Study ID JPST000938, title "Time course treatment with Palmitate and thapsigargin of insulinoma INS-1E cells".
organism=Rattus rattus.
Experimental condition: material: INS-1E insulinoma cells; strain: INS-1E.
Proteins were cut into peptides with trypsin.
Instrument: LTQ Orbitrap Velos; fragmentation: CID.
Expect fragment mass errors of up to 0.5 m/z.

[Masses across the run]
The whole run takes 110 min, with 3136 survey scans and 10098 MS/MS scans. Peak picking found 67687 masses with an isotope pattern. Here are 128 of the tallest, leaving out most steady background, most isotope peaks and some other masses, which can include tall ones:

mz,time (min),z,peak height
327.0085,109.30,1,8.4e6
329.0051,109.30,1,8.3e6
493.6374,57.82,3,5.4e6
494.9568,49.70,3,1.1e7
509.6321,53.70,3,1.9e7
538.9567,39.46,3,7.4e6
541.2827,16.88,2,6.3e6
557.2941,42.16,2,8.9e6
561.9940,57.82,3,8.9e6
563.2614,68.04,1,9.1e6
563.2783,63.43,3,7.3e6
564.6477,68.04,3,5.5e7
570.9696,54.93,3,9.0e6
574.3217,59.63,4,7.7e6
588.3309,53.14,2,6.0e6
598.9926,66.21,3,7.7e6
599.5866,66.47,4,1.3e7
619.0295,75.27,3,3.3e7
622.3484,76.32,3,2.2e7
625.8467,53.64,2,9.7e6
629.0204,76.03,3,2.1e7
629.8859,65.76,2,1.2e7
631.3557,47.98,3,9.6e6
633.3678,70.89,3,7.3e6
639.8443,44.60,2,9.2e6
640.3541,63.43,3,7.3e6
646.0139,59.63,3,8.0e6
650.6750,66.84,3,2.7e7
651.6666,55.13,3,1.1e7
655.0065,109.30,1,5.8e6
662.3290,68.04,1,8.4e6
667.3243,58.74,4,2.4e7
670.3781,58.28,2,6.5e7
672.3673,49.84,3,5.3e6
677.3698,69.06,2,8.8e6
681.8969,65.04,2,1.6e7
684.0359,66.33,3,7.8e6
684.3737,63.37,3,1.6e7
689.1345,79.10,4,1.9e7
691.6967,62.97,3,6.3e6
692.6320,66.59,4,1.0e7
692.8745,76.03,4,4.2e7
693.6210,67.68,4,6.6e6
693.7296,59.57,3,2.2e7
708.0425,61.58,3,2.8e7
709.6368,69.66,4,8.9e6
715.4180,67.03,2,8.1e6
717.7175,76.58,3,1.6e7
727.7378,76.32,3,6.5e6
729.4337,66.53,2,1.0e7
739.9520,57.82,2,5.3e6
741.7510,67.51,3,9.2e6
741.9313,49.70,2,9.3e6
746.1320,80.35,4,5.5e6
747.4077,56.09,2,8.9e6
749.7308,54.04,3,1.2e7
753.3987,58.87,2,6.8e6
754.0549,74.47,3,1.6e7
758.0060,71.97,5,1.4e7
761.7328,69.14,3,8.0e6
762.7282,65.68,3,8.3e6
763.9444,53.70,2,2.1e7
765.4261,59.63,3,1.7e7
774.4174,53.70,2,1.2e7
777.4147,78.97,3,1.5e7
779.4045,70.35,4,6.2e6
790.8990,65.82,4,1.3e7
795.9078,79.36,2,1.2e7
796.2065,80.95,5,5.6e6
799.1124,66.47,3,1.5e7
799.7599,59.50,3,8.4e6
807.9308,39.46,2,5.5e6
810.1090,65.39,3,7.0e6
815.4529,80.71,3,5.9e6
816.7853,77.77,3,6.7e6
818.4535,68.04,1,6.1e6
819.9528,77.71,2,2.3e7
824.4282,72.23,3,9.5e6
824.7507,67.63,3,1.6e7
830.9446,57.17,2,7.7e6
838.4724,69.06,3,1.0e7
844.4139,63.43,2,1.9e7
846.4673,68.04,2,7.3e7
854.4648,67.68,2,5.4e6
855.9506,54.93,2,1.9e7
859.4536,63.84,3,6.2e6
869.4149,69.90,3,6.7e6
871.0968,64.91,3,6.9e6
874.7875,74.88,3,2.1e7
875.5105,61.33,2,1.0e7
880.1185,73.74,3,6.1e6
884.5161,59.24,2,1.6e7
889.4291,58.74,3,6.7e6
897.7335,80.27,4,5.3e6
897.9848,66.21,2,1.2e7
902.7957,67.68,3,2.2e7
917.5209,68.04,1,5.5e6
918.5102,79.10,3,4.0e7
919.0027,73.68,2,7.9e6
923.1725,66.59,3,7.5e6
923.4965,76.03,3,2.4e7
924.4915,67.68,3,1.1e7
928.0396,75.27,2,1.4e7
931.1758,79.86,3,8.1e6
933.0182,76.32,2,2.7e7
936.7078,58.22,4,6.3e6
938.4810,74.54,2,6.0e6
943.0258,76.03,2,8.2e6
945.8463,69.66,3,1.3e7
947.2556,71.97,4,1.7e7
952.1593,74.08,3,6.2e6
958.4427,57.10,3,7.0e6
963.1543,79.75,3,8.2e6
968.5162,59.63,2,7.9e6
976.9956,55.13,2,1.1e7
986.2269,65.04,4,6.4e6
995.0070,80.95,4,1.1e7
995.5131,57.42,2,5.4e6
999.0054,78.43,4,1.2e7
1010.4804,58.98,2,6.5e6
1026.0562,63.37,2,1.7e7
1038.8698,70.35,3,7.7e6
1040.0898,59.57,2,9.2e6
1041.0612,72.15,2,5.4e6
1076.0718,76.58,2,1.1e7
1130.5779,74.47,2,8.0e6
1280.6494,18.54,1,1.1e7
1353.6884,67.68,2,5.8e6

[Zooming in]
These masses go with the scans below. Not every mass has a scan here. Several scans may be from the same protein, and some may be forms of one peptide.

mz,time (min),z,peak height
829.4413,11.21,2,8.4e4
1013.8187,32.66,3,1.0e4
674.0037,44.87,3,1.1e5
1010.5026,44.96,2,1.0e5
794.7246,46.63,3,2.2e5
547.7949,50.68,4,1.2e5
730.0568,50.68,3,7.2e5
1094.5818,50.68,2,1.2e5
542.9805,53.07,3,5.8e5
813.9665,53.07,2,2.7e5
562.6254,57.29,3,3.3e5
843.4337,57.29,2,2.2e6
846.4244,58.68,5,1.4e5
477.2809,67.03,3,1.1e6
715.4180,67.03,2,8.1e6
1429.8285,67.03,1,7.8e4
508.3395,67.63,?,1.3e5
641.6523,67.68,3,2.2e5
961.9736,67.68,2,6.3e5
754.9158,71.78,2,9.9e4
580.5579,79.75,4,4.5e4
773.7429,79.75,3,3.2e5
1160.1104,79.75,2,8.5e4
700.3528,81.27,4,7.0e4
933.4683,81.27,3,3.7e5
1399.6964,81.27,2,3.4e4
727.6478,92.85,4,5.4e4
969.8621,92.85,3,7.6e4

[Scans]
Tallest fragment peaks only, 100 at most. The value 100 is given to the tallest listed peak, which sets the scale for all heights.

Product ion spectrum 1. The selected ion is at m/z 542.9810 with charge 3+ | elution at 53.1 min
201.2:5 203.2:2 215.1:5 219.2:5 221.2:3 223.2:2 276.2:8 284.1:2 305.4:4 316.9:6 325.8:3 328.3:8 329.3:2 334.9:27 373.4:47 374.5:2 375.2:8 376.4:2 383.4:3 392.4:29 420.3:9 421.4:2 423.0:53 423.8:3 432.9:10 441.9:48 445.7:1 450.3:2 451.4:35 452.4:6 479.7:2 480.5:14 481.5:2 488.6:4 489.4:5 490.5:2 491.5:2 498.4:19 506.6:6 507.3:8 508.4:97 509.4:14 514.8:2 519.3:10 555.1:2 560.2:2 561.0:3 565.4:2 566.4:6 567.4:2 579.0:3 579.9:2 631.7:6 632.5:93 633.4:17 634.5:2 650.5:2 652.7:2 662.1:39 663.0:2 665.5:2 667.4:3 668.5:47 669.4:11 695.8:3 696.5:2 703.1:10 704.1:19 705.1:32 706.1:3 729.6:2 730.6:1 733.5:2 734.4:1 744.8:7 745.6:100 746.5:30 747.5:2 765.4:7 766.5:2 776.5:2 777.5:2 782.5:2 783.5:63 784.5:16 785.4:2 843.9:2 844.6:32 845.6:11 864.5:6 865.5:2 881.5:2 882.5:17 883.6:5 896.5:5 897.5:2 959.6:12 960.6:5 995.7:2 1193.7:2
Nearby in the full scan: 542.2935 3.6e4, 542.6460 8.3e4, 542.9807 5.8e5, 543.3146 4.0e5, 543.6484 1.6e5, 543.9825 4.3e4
Peptide candidates:
- [iTRAQ8plex]-DVIIVDC[Carbamidomethyl]GK[iTRAQ8plex] (99%)
Source protein: Peptidyl-prolyl cis-trans isomerase B (Ppib, P24368, Rattus norvegicus)
Assignments:
334.9 y3 2+
373.4 b4 2+
392.4 y4 2+ or a1
420.3 b1
421.4 b1 M+1
423.0 b5 2+
432.9 y5-H2O 2+
441.9 y5 2+
451.4 y1
452.4 y1 M+1
480.5 b6 2+
498.4 y6 2+
508.4 y2
509.4 y2 M+1
519.3 b2
632.5 b3
633.4 b3 M+1
668.5 y3
669.4 y3 M+1
745.6 b4
746.5 b4 M+1
765.4 y4-H2O
766.5 y4-H2O M+1
783.5 y4
784.5 y4 M+1
844.6 b5
845.6 b5 M+1
864.5 y5-H2O
882.5 y5
883.6 y5 M+1
959.6 b6
960.6 b6 M+1
995.7 y6

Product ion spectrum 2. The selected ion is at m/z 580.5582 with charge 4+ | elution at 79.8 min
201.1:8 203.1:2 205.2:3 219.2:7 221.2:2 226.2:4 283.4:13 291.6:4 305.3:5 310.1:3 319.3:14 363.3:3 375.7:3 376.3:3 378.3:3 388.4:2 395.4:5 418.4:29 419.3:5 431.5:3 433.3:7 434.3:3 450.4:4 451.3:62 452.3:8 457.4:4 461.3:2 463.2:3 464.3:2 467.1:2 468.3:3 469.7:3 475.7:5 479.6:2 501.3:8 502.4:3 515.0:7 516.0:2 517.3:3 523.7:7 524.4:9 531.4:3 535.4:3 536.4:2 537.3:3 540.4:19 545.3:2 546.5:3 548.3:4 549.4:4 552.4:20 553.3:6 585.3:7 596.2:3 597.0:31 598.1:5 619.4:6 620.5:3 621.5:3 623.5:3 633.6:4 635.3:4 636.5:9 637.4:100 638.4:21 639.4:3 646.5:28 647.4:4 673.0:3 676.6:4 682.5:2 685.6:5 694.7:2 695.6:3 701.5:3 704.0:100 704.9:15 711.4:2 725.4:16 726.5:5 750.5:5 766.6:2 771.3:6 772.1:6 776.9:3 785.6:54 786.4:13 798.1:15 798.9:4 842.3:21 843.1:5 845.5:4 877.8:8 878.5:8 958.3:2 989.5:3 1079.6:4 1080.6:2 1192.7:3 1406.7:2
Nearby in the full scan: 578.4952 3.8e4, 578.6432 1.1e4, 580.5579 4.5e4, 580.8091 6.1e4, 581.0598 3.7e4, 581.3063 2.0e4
Peptide candidates:
- [iTRAQ8plex]-LM[Oxidation]C[Carbamidomethyl]PQEIVDYIADK[iTRAQ8plex] (99%)
Source protein: Acyl carrier protein (Ndufab1, A6I8V9, Rattus norvegicus)
Assignments:
283.4 b2 2+
319.3 y3 2+
418.4 b1
419.3 b1 M+1
451.3 y1
452.3 y1 M+1
540.4 b6 2+
597.0 b7 2+
619.4 y3-H2O
637.4 y3
638.4 y3 M+1
646.5 b8 2+
685.6 y9 2+
704.0 b9 2+
725.4 b3
726.5 b3 M+1
750.5 y4
785.6 b10 2+
798.1 y11 2+
842.3 b11 2+
1079.6 b6
1080.6 b6 M+1
1192.7 b7
1406.7 b9

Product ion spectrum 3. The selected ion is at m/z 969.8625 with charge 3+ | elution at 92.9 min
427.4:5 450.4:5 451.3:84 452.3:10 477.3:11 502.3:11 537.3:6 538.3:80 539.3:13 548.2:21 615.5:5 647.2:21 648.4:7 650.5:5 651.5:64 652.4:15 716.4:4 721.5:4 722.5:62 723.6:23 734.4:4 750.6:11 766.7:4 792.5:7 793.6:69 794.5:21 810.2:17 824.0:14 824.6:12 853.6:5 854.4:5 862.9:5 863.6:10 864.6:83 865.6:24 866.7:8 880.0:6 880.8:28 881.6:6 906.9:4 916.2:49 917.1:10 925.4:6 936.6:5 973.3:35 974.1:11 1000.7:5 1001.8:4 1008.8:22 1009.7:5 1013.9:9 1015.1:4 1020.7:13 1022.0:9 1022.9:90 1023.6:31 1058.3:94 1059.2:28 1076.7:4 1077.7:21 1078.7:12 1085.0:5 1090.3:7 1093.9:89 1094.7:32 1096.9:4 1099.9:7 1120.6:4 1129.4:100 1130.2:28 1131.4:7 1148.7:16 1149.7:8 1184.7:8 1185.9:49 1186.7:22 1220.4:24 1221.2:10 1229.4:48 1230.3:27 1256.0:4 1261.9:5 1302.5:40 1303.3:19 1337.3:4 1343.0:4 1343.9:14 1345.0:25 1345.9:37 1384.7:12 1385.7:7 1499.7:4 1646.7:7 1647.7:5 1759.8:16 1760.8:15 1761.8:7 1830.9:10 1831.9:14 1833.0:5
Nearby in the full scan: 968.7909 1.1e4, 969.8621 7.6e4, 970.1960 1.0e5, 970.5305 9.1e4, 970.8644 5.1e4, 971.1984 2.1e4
Peptide candidates:
- [Acetyl]-M[Oxidation]TDAAVSFAK[iTRAQ8plex]DFLAGGVAAAISK[iTRAQ8plex] (99%)
Source protein: ADP/ATP translocase 2 (Slc25a5, Q09073, Rattus norvegicus)
Assignments:
451.3 y1
452.3 y1 M+1
477.3 b4
538.3 y2
539.3 y2 M+1
548.2 b5
647.2 b6
651.5 y3
652.4 y3 M+1
716.4 b7-H2O
722.5 y4
723.6 y4 M+1
734.4 b7
750.6 b11 2+
793.6 y5
794.5 y5 M+1
824.0 b12 2+
864.6 y6
865.6 y6 M+1
880.8 b13 2+
916.2 b14 2+
973.3 b16 2+
1020.7 y8
1022.9 b17 2+
1058.3 b18 2+
1077.7 y9
1078.7 y9 M+1
1093.9 b19 2+
1129.4 b20 2+
1148.7 y10
1149.7 y10 M+1
1185.9 b21 2+
1220.4 b22-H2O 2+
1229.4 b22 2+
1261.9 y11
1384.7 b10
1385.7 b10 M+1
1499.7 b11
1646.7 b12
1647.7 b12 M+1
1759.8 b13
1760.8 b13 M+1
1830.9 b14
1831.9 b14 M+1

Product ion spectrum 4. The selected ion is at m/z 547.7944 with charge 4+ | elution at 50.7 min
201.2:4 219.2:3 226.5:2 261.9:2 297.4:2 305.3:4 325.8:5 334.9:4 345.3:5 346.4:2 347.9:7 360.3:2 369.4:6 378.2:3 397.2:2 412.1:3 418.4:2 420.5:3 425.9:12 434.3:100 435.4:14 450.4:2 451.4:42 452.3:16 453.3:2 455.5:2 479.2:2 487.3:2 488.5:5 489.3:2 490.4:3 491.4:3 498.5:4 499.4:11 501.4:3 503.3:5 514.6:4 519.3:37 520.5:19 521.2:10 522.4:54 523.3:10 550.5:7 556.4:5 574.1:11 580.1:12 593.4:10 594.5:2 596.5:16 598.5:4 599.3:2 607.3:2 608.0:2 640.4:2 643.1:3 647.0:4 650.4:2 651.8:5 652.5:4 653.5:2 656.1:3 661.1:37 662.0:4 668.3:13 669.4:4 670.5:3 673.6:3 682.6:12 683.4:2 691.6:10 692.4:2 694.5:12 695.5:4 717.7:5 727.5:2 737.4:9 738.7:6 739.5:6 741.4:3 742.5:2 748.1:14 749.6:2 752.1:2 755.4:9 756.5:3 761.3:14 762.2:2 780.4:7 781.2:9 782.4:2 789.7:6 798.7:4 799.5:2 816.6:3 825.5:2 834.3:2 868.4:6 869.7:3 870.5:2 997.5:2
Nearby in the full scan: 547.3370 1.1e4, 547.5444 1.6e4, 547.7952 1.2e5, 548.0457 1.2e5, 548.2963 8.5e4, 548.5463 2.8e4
Peptide candidates:
- [iTRAQ8plex]-M[Oxidation]SESLETDPAITAAK[iTRAQ8plex] (99%)
Source protein: Ras-related protein Rab-3C (Rab3c, P62824, Rattus norvegicus)
Assignments:
434.3 y1-NH3
435.4 y1-NH3 M+1
451.4 y1
499.4 b6 2+
522.4 y2
523.3 y2 M+1
593.4 y3
594.5 y3 M+1
596.5 y9 2+
650.4 b3-H2O
661.1 y10 2+
668.3 b3
669.4 b3 M+1
682.6 b10-H2O 2+
691.6 b10 2+
694.5 y4
695.5 y4 M+1
737.4 b4-H2O
748.1 b11 2+
755.4 b4
756.5 b4 M+1
761.3 y12 2+
868.4 b5
997.5 b6

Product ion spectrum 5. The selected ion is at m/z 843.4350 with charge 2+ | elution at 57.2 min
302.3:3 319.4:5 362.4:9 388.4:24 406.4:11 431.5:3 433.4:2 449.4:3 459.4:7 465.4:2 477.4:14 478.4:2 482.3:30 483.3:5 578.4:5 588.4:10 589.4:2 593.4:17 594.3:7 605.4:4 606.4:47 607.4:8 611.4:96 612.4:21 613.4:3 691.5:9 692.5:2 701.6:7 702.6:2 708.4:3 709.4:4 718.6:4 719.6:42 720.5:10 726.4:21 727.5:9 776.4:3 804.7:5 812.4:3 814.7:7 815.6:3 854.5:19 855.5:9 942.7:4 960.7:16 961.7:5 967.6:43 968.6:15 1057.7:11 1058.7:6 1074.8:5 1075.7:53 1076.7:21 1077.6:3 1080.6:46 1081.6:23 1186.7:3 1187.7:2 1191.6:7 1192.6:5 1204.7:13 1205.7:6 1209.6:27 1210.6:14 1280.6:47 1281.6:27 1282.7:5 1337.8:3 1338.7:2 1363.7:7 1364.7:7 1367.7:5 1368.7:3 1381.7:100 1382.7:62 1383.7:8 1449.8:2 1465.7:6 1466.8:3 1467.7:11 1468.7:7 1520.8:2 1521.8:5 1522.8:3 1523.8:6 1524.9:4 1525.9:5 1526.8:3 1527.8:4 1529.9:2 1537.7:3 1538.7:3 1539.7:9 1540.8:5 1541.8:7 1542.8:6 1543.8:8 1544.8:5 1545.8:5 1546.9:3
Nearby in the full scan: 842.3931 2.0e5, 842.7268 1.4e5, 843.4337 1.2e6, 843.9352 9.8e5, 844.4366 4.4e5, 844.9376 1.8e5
Peptide candidates:
- [iTRAQ8plex]-TAELLQDEYSGR (99%)
Source protein: Misato mitochondrial distribution and morphology regulator 1 (Msto1, A0A8I6AIT8, Rattus norvegicus)
Assignments:
302.3 y3-NH3
319.4 y3
406.4 b1
449.4 a2
459.4 b2-H2O
465.4 y4-NH3
477.4 b2
478.4 b2 M+1
482.3 y4
483.3 y4 M+1
578.4 a3
588.4 b3-H2O
593.4 y5-H2O
605.4 y10 2+
606.4 b3
607.4 b3 M+1
611.4 y5
612.4 y5 M+1
691.5 a4
701.6 b4-H2O
702.6 b4-H2O M+1
708.4 y6-H2O
709.4 y6-NH3
719.6 b4
720.5 b4 M+1
726.4 y6
727.5 y6 M+1
804.7 a5
814.7 b5-H2O
815.6 b5-H2O M+1
854.5 y7
855.5 y7 M+1
942.7 b6-H2O
960.7 b6
961.7 b6 M+1
967.6 y8
968.6 y8 M+1
1057.7 b7-H2O
1075.7 b7
1076.7 b7 M+1
1080.6 y9
1081.6 y9 M+1
1186.7 b8-H2O
1191.6 y10-H2O
1204.7 b8
1205.7 b8 M+1
1209.6 y10
1210.6 y10 M+1
1280.6 y11
1281.6 y11 M+1
1367.7 b9
1368.7 b9 M+1

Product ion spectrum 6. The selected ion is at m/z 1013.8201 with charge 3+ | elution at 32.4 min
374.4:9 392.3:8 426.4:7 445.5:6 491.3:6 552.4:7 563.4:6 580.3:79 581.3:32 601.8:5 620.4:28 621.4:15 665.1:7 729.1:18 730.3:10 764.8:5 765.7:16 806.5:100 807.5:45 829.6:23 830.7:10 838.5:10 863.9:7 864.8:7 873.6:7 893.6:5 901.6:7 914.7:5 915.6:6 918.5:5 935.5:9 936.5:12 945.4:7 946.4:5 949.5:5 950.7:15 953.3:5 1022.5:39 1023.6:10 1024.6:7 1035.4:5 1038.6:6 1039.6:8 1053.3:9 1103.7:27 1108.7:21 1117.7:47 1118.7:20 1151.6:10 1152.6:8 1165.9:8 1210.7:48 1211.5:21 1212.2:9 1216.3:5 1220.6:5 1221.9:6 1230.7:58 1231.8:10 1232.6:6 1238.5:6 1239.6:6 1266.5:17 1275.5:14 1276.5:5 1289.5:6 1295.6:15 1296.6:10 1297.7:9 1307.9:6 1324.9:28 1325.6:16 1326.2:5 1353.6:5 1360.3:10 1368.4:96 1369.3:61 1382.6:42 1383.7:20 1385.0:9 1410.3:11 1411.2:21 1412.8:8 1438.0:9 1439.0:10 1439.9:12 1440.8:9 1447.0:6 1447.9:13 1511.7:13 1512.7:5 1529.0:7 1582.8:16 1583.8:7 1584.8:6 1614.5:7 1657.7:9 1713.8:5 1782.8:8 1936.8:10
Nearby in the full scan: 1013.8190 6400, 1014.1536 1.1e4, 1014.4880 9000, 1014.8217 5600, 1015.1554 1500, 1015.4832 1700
Peptide candidates:
- [iTRAQ8plex]-SVEPTREPGAEAESGSESEPEPGPGPR (99%)
Source protein: Protein unc-119 homolog A (Unc119, Q62885, Rattus norvegicus)
Assignments:
392.3 b1
426.4 y4
491.3 b2
552.4 b7 2+
563.4 y6-NH3
580.3 y6
581.3 y6 M+1
620.4 b3
621.4 b3 M+1
764.8 b12 2+
806.5 y8
807.5 y8 M+1
829.6 b13 2+
863.9 b14-H2O 2+
901.6 b15 2+
918.5 y9-NH3
935.5 y9
1022.5 y10
1023.6 y10 M+1
1053.3 b18 2+
1103.7 b7
1108.7 b19-H2O 2+
1117.7 b19 2+
1151.6 y11
1152.6 y11 M+1
1210.7 y24 2+
1220.6 y12-H2O
1230.7 b21 2+
1238.5 y12
1239.6 y12 M+1
1275.5 y25 2+
1295.6 y13
1296.6 y13 M+1
1307.9 b23 2+
1324.9 y26 2+
1382.6 y14
1383.7 y14 M+1
1511.7 y15
1512.7 y15 M+1
1582.8 y16
1583.8 y16 M+1
1657.7 b13
1782.8 y18
1936.8 y20

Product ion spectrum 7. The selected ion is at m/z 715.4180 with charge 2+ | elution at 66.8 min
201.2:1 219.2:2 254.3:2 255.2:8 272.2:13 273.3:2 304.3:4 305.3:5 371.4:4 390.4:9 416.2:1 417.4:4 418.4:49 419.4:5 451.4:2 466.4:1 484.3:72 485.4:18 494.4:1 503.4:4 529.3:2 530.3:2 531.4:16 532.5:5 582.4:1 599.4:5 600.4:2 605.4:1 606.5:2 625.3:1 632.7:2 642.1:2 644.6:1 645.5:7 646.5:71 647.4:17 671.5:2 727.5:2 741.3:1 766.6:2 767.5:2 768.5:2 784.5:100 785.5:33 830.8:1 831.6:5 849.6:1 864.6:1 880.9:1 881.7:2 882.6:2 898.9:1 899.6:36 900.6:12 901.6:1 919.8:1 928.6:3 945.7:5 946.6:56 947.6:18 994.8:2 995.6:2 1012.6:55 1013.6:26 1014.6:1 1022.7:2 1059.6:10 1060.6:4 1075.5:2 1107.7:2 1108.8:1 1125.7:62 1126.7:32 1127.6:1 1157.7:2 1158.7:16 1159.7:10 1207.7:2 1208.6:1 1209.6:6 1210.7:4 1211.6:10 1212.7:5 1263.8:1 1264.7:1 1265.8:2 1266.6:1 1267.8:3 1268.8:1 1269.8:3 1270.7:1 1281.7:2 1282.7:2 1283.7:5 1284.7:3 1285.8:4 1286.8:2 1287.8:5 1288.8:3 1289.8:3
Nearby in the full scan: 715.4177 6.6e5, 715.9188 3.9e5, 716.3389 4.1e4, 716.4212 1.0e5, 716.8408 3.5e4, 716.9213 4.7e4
Peptide candidates:
- [iTRAQ8plex]-LLDGQDLVPR (99%)
Source protein: Protein FAM234A (Fam234a, Q5M7W6, Rattus norvegicus)
Assignments:
255.2 y2-NH3
272.2 y2
371.4 y3
390.4 a1
418.4 b1
419.4 b1 M+1
484.3 y4
485.4 y4 M+1
503.4 a2
531.4 b2
532.5 b2 M+1
599.4 y5
600.4 y5 M+1
646.5 b3
647.4 b3 M+1
784.5 y7
785.5 y7 M+1
831.6 b5
899.6 y8
900.6 y8 M+1
928.6 b6-H2O
946.6 b6
947.6 b6 M+1
1012.6 y9
1013.6 y9 M+1
1059.6 b7
1060.6 b7 M+1
1158.7 b8
1159.7 b8 M+1

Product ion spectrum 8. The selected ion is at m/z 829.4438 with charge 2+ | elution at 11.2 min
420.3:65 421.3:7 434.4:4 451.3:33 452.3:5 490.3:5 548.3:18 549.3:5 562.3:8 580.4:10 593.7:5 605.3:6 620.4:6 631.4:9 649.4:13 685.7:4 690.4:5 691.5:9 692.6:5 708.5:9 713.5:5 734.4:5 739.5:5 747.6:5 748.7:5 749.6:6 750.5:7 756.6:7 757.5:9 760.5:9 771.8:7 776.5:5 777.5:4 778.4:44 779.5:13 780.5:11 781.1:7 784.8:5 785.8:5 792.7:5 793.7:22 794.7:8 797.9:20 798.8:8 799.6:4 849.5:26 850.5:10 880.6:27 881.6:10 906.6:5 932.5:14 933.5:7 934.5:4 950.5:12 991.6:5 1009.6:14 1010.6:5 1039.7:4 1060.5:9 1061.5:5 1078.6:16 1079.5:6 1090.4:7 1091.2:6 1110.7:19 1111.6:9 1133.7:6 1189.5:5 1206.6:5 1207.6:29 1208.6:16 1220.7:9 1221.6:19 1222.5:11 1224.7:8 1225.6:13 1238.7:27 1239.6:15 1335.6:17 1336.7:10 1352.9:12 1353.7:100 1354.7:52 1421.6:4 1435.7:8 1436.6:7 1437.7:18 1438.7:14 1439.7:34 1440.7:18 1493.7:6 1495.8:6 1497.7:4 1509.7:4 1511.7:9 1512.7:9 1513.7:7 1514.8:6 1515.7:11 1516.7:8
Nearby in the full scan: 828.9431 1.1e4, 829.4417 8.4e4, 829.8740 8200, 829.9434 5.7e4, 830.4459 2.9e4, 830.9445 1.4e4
Peptide candidates:
- [iTRAQ8plex]-DQTEATQEK[iTRAQ8plex] (99%)
Source protein: Oxysterol-binding protein (Osbpl8, A0A0G2JXN8, Rattus norvegicus)
Assignments:
420.3 b1
421.3 b1 M+1
434.4 y1-NH3
451.3 y1
452.3 y1 M+1
548.3 b2
549.3 b2 M+1
562.3 y2-H2O
580.4 y2
631.4 b3-H2O
649.4 b3
690.4 y3-H2O
691.5 y3-NH3
692.6 y3-NH3 M+1
708.5 y3
760.5 b4-H2O
778.4 b4
779.5 b4 M+1
849.5 b5
850.5 b5 M+1
880.6 y5
881.6 y5 M+1
932.5 b6-H2O
950.5 b6
991.6 y6-H2O
1009.6 y6
1010.6 y6 M+1
1060.5 b7-H2O
1078.6 b7
1079.5 b7 M+1
1110.7 y7
1111.6 y7 M+1
1189.5 b8-H2O
1207.6 b8
1208.6 b8 M+1
1220.7 y8-H2O
1238.7 y8
1239.6 y8 M+1

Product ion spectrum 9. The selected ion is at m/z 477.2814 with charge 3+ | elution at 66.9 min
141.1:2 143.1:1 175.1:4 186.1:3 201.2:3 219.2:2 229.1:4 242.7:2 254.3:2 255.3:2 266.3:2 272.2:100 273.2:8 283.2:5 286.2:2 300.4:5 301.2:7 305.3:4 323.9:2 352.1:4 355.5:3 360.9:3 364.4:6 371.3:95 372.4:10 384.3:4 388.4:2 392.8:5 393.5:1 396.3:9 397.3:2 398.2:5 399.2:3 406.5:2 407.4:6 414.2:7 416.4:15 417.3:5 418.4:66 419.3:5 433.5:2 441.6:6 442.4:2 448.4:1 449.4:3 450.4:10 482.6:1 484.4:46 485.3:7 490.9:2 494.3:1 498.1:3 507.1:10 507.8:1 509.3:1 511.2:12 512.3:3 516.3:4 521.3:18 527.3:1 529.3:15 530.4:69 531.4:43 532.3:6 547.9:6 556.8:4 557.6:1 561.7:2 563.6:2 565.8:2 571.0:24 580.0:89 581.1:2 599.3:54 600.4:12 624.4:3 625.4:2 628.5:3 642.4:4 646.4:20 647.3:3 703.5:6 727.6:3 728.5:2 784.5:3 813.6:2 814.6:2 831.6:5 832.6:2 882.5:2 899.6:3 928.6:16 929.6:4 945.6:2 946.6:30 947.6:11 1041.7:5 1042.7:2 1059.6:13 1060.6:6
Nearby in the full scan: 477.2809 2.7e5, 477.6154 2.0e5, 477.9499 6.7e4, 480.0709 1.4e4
Same neutral mass as scan 7, in a different charge state and at about the same time. The peaks in common include scan 7's b6, b7, y2, y3, y4, y5, y7 and y8.
Peptide candidates:
- [iTRAQ8plex]-LLDGQDLVPR (99%)
Source protein: Protein FAM234A (Fam234a, Q5M7W6, Rattus norvegicus)
Assignments:
175.1 y1
272.2 y2
300.4 y5 2+
364.4 y6 2+
371.3 y3
372.4 y3 M+1
392.8 y7 2+
416.4 b5 2+
418.4 b1
419.3 b1 M+1
450.4 y8 2+
484.4 y4
485.3 y4 M+1
507.1 y9 2+
521.3 b7-H2O 2+
530.4 b7 2+
571.0 b8-H2O 2+
580.0 b8 2+
599.3 y5
600.4 y5 M+1
646.4 b3
647.3 b3 M+1
703.5 b4
727.6 y6
784.5 y7
813.6 b5-H2O
831.6 b5
832.6 b5 M+1
899.6 y8
928.6 b6-H2O
929.6 b6-H2O M+1
946.6 b6
947.6 b6 M+1
1059.6 b7
1060.6 b7 M+1

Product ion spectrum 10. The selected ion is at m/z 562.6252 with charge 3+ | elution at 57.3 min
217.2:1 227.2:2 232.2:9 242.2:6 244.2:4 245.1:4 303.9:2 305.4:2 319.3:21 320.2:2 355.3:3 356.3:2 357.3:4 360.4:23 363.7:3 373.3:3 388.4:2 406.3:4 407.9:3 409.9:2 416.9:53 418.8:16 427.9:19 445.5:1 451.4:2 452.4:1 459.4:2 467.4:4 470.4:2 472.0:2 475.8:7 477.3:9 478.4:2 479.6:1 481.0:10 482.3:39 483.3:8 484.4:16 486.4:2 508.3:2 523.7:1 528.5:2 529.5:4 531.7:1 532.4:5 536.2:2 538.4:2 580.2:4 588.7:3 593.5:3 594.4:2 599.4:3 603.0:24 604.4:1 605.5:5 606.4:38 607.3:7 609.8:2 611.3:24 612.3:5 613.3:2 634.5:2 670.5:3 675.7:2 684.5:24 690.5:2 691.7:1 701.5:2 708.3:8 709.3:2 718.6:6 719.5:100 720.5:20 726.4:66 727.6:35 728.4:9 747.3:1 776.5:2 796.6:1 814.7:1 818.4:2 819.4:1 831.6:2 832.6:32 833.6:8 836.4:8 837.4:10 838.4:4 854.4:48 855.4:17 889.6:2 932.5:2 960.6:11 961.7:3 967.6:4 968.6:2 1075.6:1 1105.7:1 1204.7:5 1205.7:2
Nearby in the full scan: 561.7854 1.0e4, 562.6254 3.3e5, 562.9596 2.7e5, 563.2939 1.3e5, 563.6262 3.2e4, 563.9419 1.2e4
Same neutral mass as scan 5, in a different charge state and at about the same time. The peaks in common include that scan's b8, y3, y4, y5, y6, y7, y8 and y10 2+.
Peptide candidates:
- [iTRAQ8plex]-TAELLQDEYSGR (99%)
Source protein: Misato mitochondrial distribution and morphology regulator 1 (Msto1, A0A8I6AIT8, Rattus norvegicus)
Assignments:
232.2 y2
319.3 y3
360.4 b4 2+
363.7 y6 2+
406.3 b1
416.9 b5 2+
418.8 y7-H2O 2+
427.9 y7 2+
477.3 b2
478.4 b2 M+1
481.0 b6 2+
482.3 y4
483.3 y4 M+1
484.4 y8 2+
538.4 b7 2+
603.0 b8 2+
605.5 y10 2+
606.4 b3
607.3 b3 M+1
611.3 y5
612.3 y5 M+1
684.5 b9 2+
701.5 b4-H2O
719.5 b4
720.5 b4 M+1
726.4 y6
727.6 b10 2+
832.6 b5
833.6 b5 M+1
836.4 y7-H2O
837.4 y7-NH3
838.4 y7-NH3 M+1
854.4 y7
855.4 y7 M+1
960.6 b6
961.7 b6 M+1
967.6 y8
968.6 y8 M+1
1204.7 b8
1205.7 b8 M+1

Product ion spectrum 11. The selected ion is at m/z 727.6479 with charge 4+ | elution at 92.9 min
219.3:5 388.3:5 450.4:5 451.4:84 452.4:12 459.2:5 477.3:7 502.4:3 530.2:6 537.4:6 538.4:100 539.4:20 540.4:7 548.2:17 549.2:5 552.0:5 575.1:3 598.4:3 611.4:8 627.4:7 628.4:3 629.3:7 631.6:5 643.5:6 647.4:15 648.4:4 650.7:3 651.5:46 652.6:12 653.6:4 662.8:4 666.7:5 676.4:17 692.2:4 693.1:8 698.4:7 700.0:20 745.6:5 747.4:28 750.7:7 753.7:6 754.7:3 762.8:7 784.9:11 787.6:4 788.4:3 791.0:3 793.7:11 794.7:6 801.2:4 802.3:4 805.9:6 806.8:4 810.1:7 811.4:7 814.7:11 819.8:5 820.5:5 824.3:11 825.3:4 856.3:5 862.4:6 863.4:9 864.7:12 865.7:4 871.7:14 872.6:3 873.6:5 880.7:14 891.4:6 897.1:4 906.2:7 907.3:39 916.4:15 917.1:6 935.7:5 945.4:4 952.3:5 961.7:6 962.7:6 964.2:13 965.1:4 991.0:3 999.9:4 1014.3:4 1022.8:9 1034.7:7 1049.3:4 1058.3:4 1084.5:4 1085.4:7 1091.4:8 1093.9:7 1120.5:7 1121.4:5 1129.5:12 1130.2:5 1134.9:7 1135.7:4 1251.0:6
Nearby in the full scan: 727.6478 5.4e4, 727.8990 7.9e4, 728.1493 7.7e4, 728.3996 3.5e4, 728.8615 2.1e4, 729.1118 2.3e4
Same neutral mass as scan 3, in a different charge state and at about the same time. Shared peaks include scan 3's b14 2+, b17 2+, b20 2+, y1, y2, y3, y5 and y6.
Peptide candidates:
- [Acetyl]-M[Oxidation]TDAAVSFAK[iTRAQ8plex]DFLAGGVAAAISK[iTRAQ8plex] (99%)
Source protein: ADP/ATP translocase 2 (Slc25a5, Q09073, Rattus norvegicus)
Assignments:
451.4 y1
452.4 y1 M+1
459.2 b4-H2O
477.3 b4
538.4 y2
539.4 y2 M+1
548.2 b5
549.2 b5 M+1
629.3 b6-H2O
647.4 b6
648.4 b6 M+1
651.5 y3
652.6 y3 M+1
793.7 y5
794.7 y5 M+1
824.3 b12 2+
863.4 b8-H2O
864.7 y6
865.7 y6 M+1
871.7 b13-H2O 2+
880.7 b13 2+
907.3 y22 3+ or b14-H2O 2+
916.4 b14 2+
964.2 b16-H2O 2+
1022.8 b17 2+
1129.5 b20 2+

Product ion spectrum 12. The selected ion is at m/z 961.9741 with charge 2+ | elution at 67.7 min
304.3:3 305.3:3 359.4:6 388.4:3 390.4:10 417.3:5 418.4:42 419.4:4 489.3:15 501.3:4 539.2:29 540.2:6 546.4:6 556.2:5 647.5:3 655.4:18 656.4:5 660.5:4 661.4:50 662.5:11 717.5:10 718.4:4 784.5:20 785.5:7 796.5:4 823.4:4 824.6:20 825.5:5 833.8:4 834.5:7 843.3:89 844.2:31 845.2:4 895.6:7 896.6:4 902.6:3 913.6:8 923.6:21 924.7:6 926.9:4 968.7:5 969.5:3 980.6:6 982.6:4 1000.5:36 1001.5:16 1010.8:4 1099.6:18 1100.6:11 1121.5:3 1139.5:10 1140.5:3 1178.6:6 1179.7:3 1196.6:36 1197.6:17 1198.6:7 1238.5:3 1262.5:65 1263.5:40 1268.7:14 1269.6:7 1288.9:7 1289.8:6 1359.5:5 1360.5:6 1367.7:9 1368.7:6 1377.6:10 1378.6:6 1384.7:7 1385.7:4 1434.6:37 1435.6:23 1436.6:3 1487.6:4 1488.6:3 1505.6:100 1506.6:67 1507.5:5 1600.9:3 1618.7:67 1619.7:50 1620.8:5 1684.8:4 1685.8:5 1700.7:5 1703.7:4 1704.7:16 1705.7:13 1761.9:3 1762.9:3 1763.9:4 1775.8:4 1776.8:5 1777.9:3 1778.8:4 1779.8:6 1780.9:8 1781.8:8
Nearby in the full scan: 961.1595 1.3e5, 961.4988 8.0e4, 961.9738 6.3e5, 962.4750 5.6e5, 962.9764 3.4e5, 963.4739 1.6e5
Peptide candidates:
- [iTRAQ8plex]-IAGDYVSEEVW[Dioxidation]YR (85%)
Source protein: AP-2 complex subunit alpha-2 (Ap2a2, P18484, Rattus norvegicus)
Assignments:
390.4 a1
418.4 b1
419.4 b1 M+1
489.3 b2
539.2 y3-NH3
540.2 y3-NH3 M+1
546.4 b3
556.2 y3
655.4 y4
656.4 y4 M+1
661.4 b4
662.5 b4 M+1
784.5 y5
785.5 y5 M+1
796.5 a5
824.6 b5
825.5 b5 M+1
913.6 y6
923.6 b6
924.7 b6 M+1
1000.5 y7
1001.5 y7 M+1
1099.6 y8
1100.6 y8 M+1
1139.5 b8
1140.5 b8 M+1
1262.5 y9
1263.5 y9 M+1
1268.7 b9
1269.6 b9 M+1
1367.7 b10
1368.7 b10 M+1
1377.6 y10
1378.6 y10 M+1
1434.6 y11
1435.6 y11 M+1
1505.6 y12
1506.6 y12 M+1

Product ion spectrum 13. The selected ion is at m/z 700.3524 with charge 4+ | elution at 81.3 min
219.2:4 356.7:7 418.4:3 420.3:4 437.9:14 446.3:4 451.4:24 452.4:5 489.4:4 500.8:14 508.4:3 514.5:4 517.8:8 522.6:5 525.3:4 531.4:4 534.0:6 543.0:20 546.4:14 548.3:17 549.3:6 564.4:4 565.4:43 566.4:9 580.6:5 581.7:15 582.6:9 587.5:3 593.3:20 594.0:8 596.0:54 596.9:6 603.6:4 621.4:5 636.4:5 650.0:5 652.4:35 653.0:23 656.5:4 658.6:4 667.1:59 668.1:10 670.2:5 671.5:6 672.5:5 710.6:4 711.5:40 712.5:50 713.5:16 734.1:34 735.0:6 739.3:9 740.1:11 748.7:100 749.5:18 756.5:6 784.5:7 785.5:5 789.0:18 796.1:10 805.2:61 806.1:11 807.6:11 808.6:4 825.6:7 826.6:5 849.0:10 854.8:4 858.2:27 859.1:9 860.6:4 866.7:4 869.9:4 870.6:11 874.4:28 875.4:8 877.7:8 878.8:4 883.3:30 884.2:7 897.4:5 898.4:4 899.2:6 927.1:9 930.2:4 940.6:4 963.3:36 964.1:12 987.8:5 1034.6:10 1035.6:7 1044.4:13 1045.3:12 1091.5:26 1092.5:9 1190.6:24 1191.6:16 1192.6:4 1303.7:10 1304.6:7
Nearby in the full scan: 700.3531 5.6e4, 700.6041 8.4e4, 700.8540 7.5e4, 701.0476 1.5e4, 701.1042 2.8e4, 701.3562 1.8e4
Peptide candidates:
- [iTRAQ8plex]-DQYYC[Carbamidomethyl]GVLYFTGSDIFNK[iTRAQ8plex] (99%)
Source protein: DNA polymerase beta (Polb, P06766, Rattus norvegicus)
Assignments:
420.3 b1
437.9 b4 2+
451.4 y1
452.4 y1 M+1
517.8 b5 2+
531.4 b2-NH3
543.0 y7 2+
546.4 b6 2+
548.3 b2
549.3 b2 M+1
565.4 y2
566.4 y2 M+1
596.0 b7 2+
652.4 b8 2+
667.1 y9 2+
711.5 b3
712.5 y3
713.5 y3 M+1
734.1 b9 2+
748.7 y10 2+
796.1 y11-H2O 2+
805.2 y11 2+
807.6 b10 2+ or y4-H2O
825.6 y4
826.6 y4 M+1
849.0 b11-H2O 2+
858.2 b11 2+
874.4 b4
875.4 b4 M+1
877.7 b12-H2O 2+
883.3 y13 2+
930.2 b13 2+
940.6 y5
963.3 y14 2+
1034.6 b5
1035.6 b5 M+1
1044.4 b15 2+ or y15 2+
1091.5 b6
1092.5 b6 M+1
1190.6 b7
1191.6 b7 M+1
1303.7 b8
1304.6 b8 M+1

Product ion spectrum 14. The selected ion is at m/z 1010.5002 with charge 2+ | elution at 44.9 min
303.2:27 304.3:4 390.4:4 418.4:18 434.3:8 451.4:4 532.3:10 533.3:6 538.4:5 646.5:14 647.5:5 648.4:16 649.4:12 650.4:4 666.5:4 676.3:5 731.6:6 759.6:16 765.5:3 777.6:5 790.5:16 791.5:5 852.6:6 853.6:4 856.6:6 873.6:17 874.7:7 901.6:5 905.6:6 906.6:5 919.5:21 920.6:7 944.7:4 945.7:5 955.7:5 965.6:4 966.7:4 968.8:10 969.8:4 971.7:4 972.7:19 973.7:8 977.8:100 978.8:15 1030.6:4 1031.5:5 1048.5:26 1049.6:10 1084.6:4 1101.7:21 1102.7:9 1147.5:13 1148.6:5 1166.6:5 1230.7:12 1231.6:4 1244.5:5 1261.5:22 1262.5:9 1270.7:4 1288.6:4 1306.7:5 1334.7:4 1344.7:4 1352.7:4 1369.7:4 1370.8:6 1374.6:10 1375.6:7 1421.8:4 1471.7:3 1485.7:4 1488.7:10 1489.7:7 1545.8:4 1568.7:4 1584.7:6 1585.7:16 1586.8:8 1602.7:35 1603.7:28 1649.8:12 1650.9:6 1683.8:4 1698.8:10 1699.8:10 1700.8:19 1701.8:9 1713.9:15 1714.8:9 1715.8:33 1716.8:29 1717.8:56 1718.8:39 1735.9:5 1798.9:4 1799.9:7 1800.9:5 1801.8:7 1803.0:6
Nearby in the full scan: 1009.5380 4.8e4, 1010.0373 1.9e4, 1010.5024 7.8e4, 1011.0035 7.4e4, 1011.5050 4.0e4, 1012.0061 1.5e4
Peptide candidates:
- [iTRAQ8plex]-INNLNVEENSNGDQR (99%)
Source protein: Melanoma-associated antigen D1 (Maged1, Q9ES73, Rattus norvegicus)
Assignments:
303.2 y2
390.4 a1
418.4 b1 or y3
532.3 b2
646.5 b3
647.5 b3 M+1
676.3 y6
731.6 a4
759.6 b4
790.5 y7
791.5 y7 M+1
856.6 b5-NH3
873.6 b5
874.7 b5 M+1
919.5 y8
920.6 y8 M+1
944.7 a6
955.7 b6-NH3
972.7 b6
973.7 b6 M+1
1030.6 y9-H2O
1031.5 y9-NH3
1048.5 y9
1049.6 y9 M+1
1084.6 b7-NH3
1101.7 b7
1102.7 b7 M+1
1147.5 y10
1148.6 y10 M+1
1230.7 b8
1231.6 b8 M+1
1244.5 y11-NH3
1261.5 y11
1262.5 y11 M+1
1344.7 b9
1374.6 y12
1375.6 y12 M+1
1471.7 y13-NH3
1488.7 y13
1489.7 y13 M+1
1545.8 b11
1584.7 y14-H2O
1602.7 y14
1603.7 y14 M+1
1700.8 b13-NH3
1701.8 b13-NH3 M+1
1717.8 b13
1718.8 b13 M+1

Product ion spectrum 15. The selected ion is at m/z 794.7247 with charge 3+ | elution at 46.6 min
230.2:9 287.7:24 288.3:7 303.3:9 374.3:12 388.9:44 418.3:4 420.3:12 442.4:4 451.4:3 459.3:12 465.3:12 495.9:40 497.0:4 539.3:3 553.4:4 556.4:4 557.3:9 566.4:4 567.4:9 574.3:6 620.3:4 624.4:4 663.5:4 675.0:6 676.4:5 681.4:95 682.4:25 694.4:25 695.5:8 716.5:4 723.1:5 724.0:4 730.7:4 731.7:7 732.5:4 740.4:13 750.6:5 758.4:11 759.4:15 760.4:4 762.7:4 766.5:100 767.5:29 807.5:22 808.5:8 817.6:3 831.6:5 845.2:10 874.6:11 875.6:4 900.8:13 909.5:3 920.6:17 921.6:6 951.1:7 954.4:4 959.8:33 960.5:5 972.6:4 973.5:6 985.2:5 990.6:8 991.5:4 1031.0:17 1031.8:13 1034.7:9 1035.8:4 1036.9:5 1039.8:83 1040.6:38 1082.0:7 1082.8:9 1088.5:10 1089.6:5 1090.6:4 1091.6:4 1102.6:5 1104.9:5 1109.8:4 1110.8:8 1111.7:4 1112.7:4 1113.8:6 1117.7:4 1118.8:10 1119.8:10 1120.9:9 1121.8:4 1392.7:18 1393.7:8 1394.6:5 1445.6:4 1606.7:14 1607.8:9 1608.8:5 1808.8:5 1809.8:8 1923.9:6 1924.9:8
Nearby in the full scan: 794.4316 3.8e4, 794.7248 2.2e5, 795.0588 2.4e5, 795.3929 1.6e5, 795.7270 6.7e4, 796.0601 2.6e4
Peptide candidates:
- [iTRAQ8plex]-C[Carbamidomethyl]TQIINGSVDVDSDDRQR (99%)
Source protein: ARL14 effector protein (Arl14ep, Q5FVK8, Rattus norvegicus)
Assignments:
230.2 y3 2+
287.7 y4 2+
303.3 y2
388.9 y6 2+
442.4 y3-NH3
459.3 y3
465.3 b1
495.9 y8 2+
553.4 y9 2+
556.4 y4-H2O
557.3 y4-NH3
566.4 b2
574.3 y4
675.0 y12 2+
676.4 b3-H2O
694.4 b3
695.5 b3 M+1
758.4 y6-H2O
759.4 y6-NH3
760.4 y6-NH3 M+1
807.5 b4
808.5 b4 M+1
845.2 y15 2+
920.6 b5
921.6 b5 M+1
959.8 y17 2+
972.6 y8-H2O
973.5 y8-NH3
990.6 y8
991.5 y8 M+1
1034.7 b6
1035.8 b6 M+1
1088.5 y9-NH3
1089.6 y9-NH3 M+1
1091.6 b7
1392.7 b10
1393.7 b10 M+1
1606.7 b12
1607.8 b12 M+1
1808.8 b14
1923.9 b15
1924.9 b15 M+1

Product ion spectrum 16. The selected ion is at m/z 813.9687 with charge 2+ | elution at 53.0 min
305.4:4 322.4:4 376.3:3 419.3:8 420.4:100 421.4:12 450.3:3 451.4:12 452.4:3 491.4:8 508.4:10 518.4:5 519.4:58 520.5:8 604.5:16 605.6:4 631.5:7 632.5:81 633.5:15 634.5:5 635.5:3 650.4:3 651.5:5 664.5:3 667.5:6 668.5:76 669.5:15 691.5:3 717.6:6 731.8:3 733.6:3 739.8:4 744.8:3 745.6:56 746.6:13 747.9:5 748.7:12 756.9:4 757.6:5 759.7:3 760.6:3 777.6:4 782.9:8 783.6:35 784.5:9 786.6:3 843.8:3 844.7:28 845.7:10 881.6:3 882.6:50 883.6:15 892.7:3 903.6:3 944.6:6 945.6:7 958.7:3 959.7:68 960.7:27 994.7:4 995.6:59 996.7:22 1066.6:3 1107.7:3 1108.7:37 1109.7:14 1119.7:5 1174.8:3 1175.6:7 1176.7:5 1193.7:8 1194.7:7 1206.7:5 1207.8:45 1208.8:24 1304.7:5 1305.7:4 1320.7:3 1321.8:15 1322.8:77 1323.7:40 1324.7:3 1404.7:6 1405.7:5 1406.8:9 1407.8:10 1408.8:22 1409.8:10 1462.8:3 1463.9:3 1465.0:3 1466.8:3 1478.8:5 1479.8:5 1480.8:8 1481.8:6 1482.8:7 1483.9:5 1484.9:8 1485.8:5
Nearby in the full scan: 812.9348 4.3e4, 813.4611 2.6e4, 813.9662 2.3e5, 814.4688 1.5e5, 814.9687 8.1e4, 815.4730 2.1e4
Same neutral mass as scan 1, in a different charge state and at about the same time. The peaks in common include that scan's b5, b6, y1, y2, y3, y4, y5 and y6.
Peptide candidates:
- [iTRAQ8plex]-DVIIVDC[Carbamidomethyl]GK[iTRAQ8plex] (99%)
Source protein: Peptidyl-prolyl cis-trans isomerase B (Ppib, P24368, Rattus norvegicus)
Assignments:
420.4 b1
421.4 b1 M+1
451.4 y1
452.4 y1 M+1
491.4 a2 or y2-NH3
508.4 y2
519.4 b2
520.5 b2 M+1
604.5 a3
632.5 b3
633.5 b3 M+1
650.4 y3-H2O
651.5 y3-NH3
668.5 y3
669.5 y3 M+1
717.6 a4
745.6 b4
746.6 b4 M+1
783.6 y4
784.5 y4 M+1
844.7 b5
845.7 b5 M+1
882.6 y5
883.6 y5 M+1
959.7 b6
960.7 b6 M+1
995.6 y6
996.7 y6 M+1
1108.7 y7
1109.7 y7 M+1
1119.7 b7
1176.7 b8
1207.8 y8
1208.8 y8 M+1

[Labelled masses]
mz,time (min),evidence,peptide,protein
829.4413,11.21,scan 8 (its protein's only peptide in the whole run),[iTRAQ8plex]-DQTEATQEK[iTRAQ8plex],Osbpl8 (rests on one peptide)
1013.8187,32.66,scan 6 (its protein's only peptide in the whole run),[iTRAQ8plex]-SVEPTREPGAEAESGSESEPEPGPGPR,Unc119 (rests on one peptide)
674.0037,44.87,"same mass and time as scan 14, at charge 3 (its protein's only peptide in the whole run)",[iTRAQ8plex]-INNLNVEENSNGDQR,Maged1 (rests on one peptide)
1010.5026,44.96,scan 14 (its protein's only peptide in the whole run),[iTRAQ8plex]-INNLNVEENSNGDQR,Maged1 (rests on one peptide)
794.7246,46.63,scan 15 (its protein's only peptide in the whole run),[iTRAQ8plex]-C[Carbamidomethyl]TQIINGSVDVDSDDRQR,Arl14ep (rests on one peptide)
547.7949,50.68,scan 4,[iTRAQ8plex]-M[Oxidation]SESLETDPAITAAK[iTRAQ8plex],Rab3c
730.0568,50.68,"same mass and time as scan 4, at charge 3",[iTRAQ8plex]-M[Oxidation]SESLETDPAITAAK[iTRAQ8plex],Rab3c
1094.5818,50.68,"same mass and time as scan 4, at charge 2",[iTRAQ8plex]-M[Oxidation]SESLETDPAITAAK[iTRAQ8plex],Rab3c
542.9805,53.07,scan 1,[iTRAQ8plex]-DVIIVDC[Carbamidomethyl]GK[iTRAQ8plex],Ppib
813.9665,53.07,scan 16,[iTRAQ8plex]-DVIIVDC[Carbamidomethyl]GK[iTRAQ8plex],Ppib
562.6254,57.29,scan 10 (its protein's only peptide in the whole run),[iTRAQ8plex]-TAELLQDEYSGR,Msto1 (rests on one peptide)
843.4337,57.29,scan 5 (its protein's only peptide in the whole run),[iTRAQ8plex]-TAELLQDEYSGR,Msto1 (rests on one peptide)
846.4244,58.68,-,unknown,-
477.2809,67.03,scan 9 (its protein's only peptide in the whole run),[iTRAQ8plex]-LLDGQDLVPR,Fam234a (rests on one peptide)
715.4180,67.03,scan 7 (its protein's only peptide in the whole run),[iTRAQ8plex]-LLDGQDLVPR,Fam234a (rests on one peptide)
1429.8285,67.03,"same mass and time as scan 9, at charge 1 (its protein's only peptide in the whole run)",[iTRAQ8plex]-LLDGQDLVPR,Fam234a (rests on one peptide)
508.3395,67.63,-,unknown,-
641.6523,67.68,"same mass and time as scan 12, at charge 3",[iTRAQ8plex]-IAGDYVSEEVW[Dioxidation]YR,Ap2a2
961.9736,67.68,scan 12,[iTRAQ8plex]-IAGDYVSEEVW[Dioxidation]YR,Ap2a2
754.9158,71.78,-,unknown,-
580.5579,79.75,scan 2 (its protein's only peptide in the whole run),[iTRAQ8plex]-LM[Oxidation]C[Carbamidomethyl]PQEIVDYIADK[iTRAQ8plex],Ndufab1 (rests on one peptide)
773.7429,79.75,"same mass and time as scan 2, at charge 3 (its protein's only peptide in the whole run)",[iTRAQ8plex]-LM[Oxidation]C[Carbamidomethyl]PQEIVDYIADK[iTRAQ8plex],Ndufab1 (rests on one peptide)
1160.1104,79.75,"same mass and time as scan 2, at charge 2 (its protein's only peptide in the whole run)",[iTRAQ8plex]-LM[Oxidation]C[Carbamidomethyl]PQEIVDYIADK[iTRAQ8plex],Ndufab1 (rests on one peptide)
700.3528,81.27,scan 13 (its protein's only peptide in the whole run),[iTRAQ8plex]-DQYYC[Carbamidomethyl]GVLYFTGSDIFNK[iTRAQ8plex],Polb (rests on one peptide)
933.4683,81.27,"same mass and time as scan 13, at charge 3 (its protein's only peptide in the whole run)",[iTRAQ8plex]-DQYYC[Carbamidomethyl]GVLYFTGSDIFNK[iTRAQ8plex],Polb (rests on one peptide)
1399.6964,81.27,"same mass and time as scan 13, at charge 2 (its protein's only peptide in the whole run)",[iTRAQ8plex]-DQYYC[Carbamidomethyl]GVLYFTGSDIFNK[iTRAQ8plex],Polb (rests on one peptide)
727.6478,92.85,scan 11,[Acetyl]-M[Oxidation]TDAAVSFAK[iTRAQ8plex]DFLAGGVAAAISK[iTRAQ8plex],Slc25a5
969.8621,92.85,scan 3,[Acetyl]-M[Oxidation]TDAAVSFAK[iTRAQ8plex]DFLAGGVAAAISK[iTRAQ8plex],Slc25a5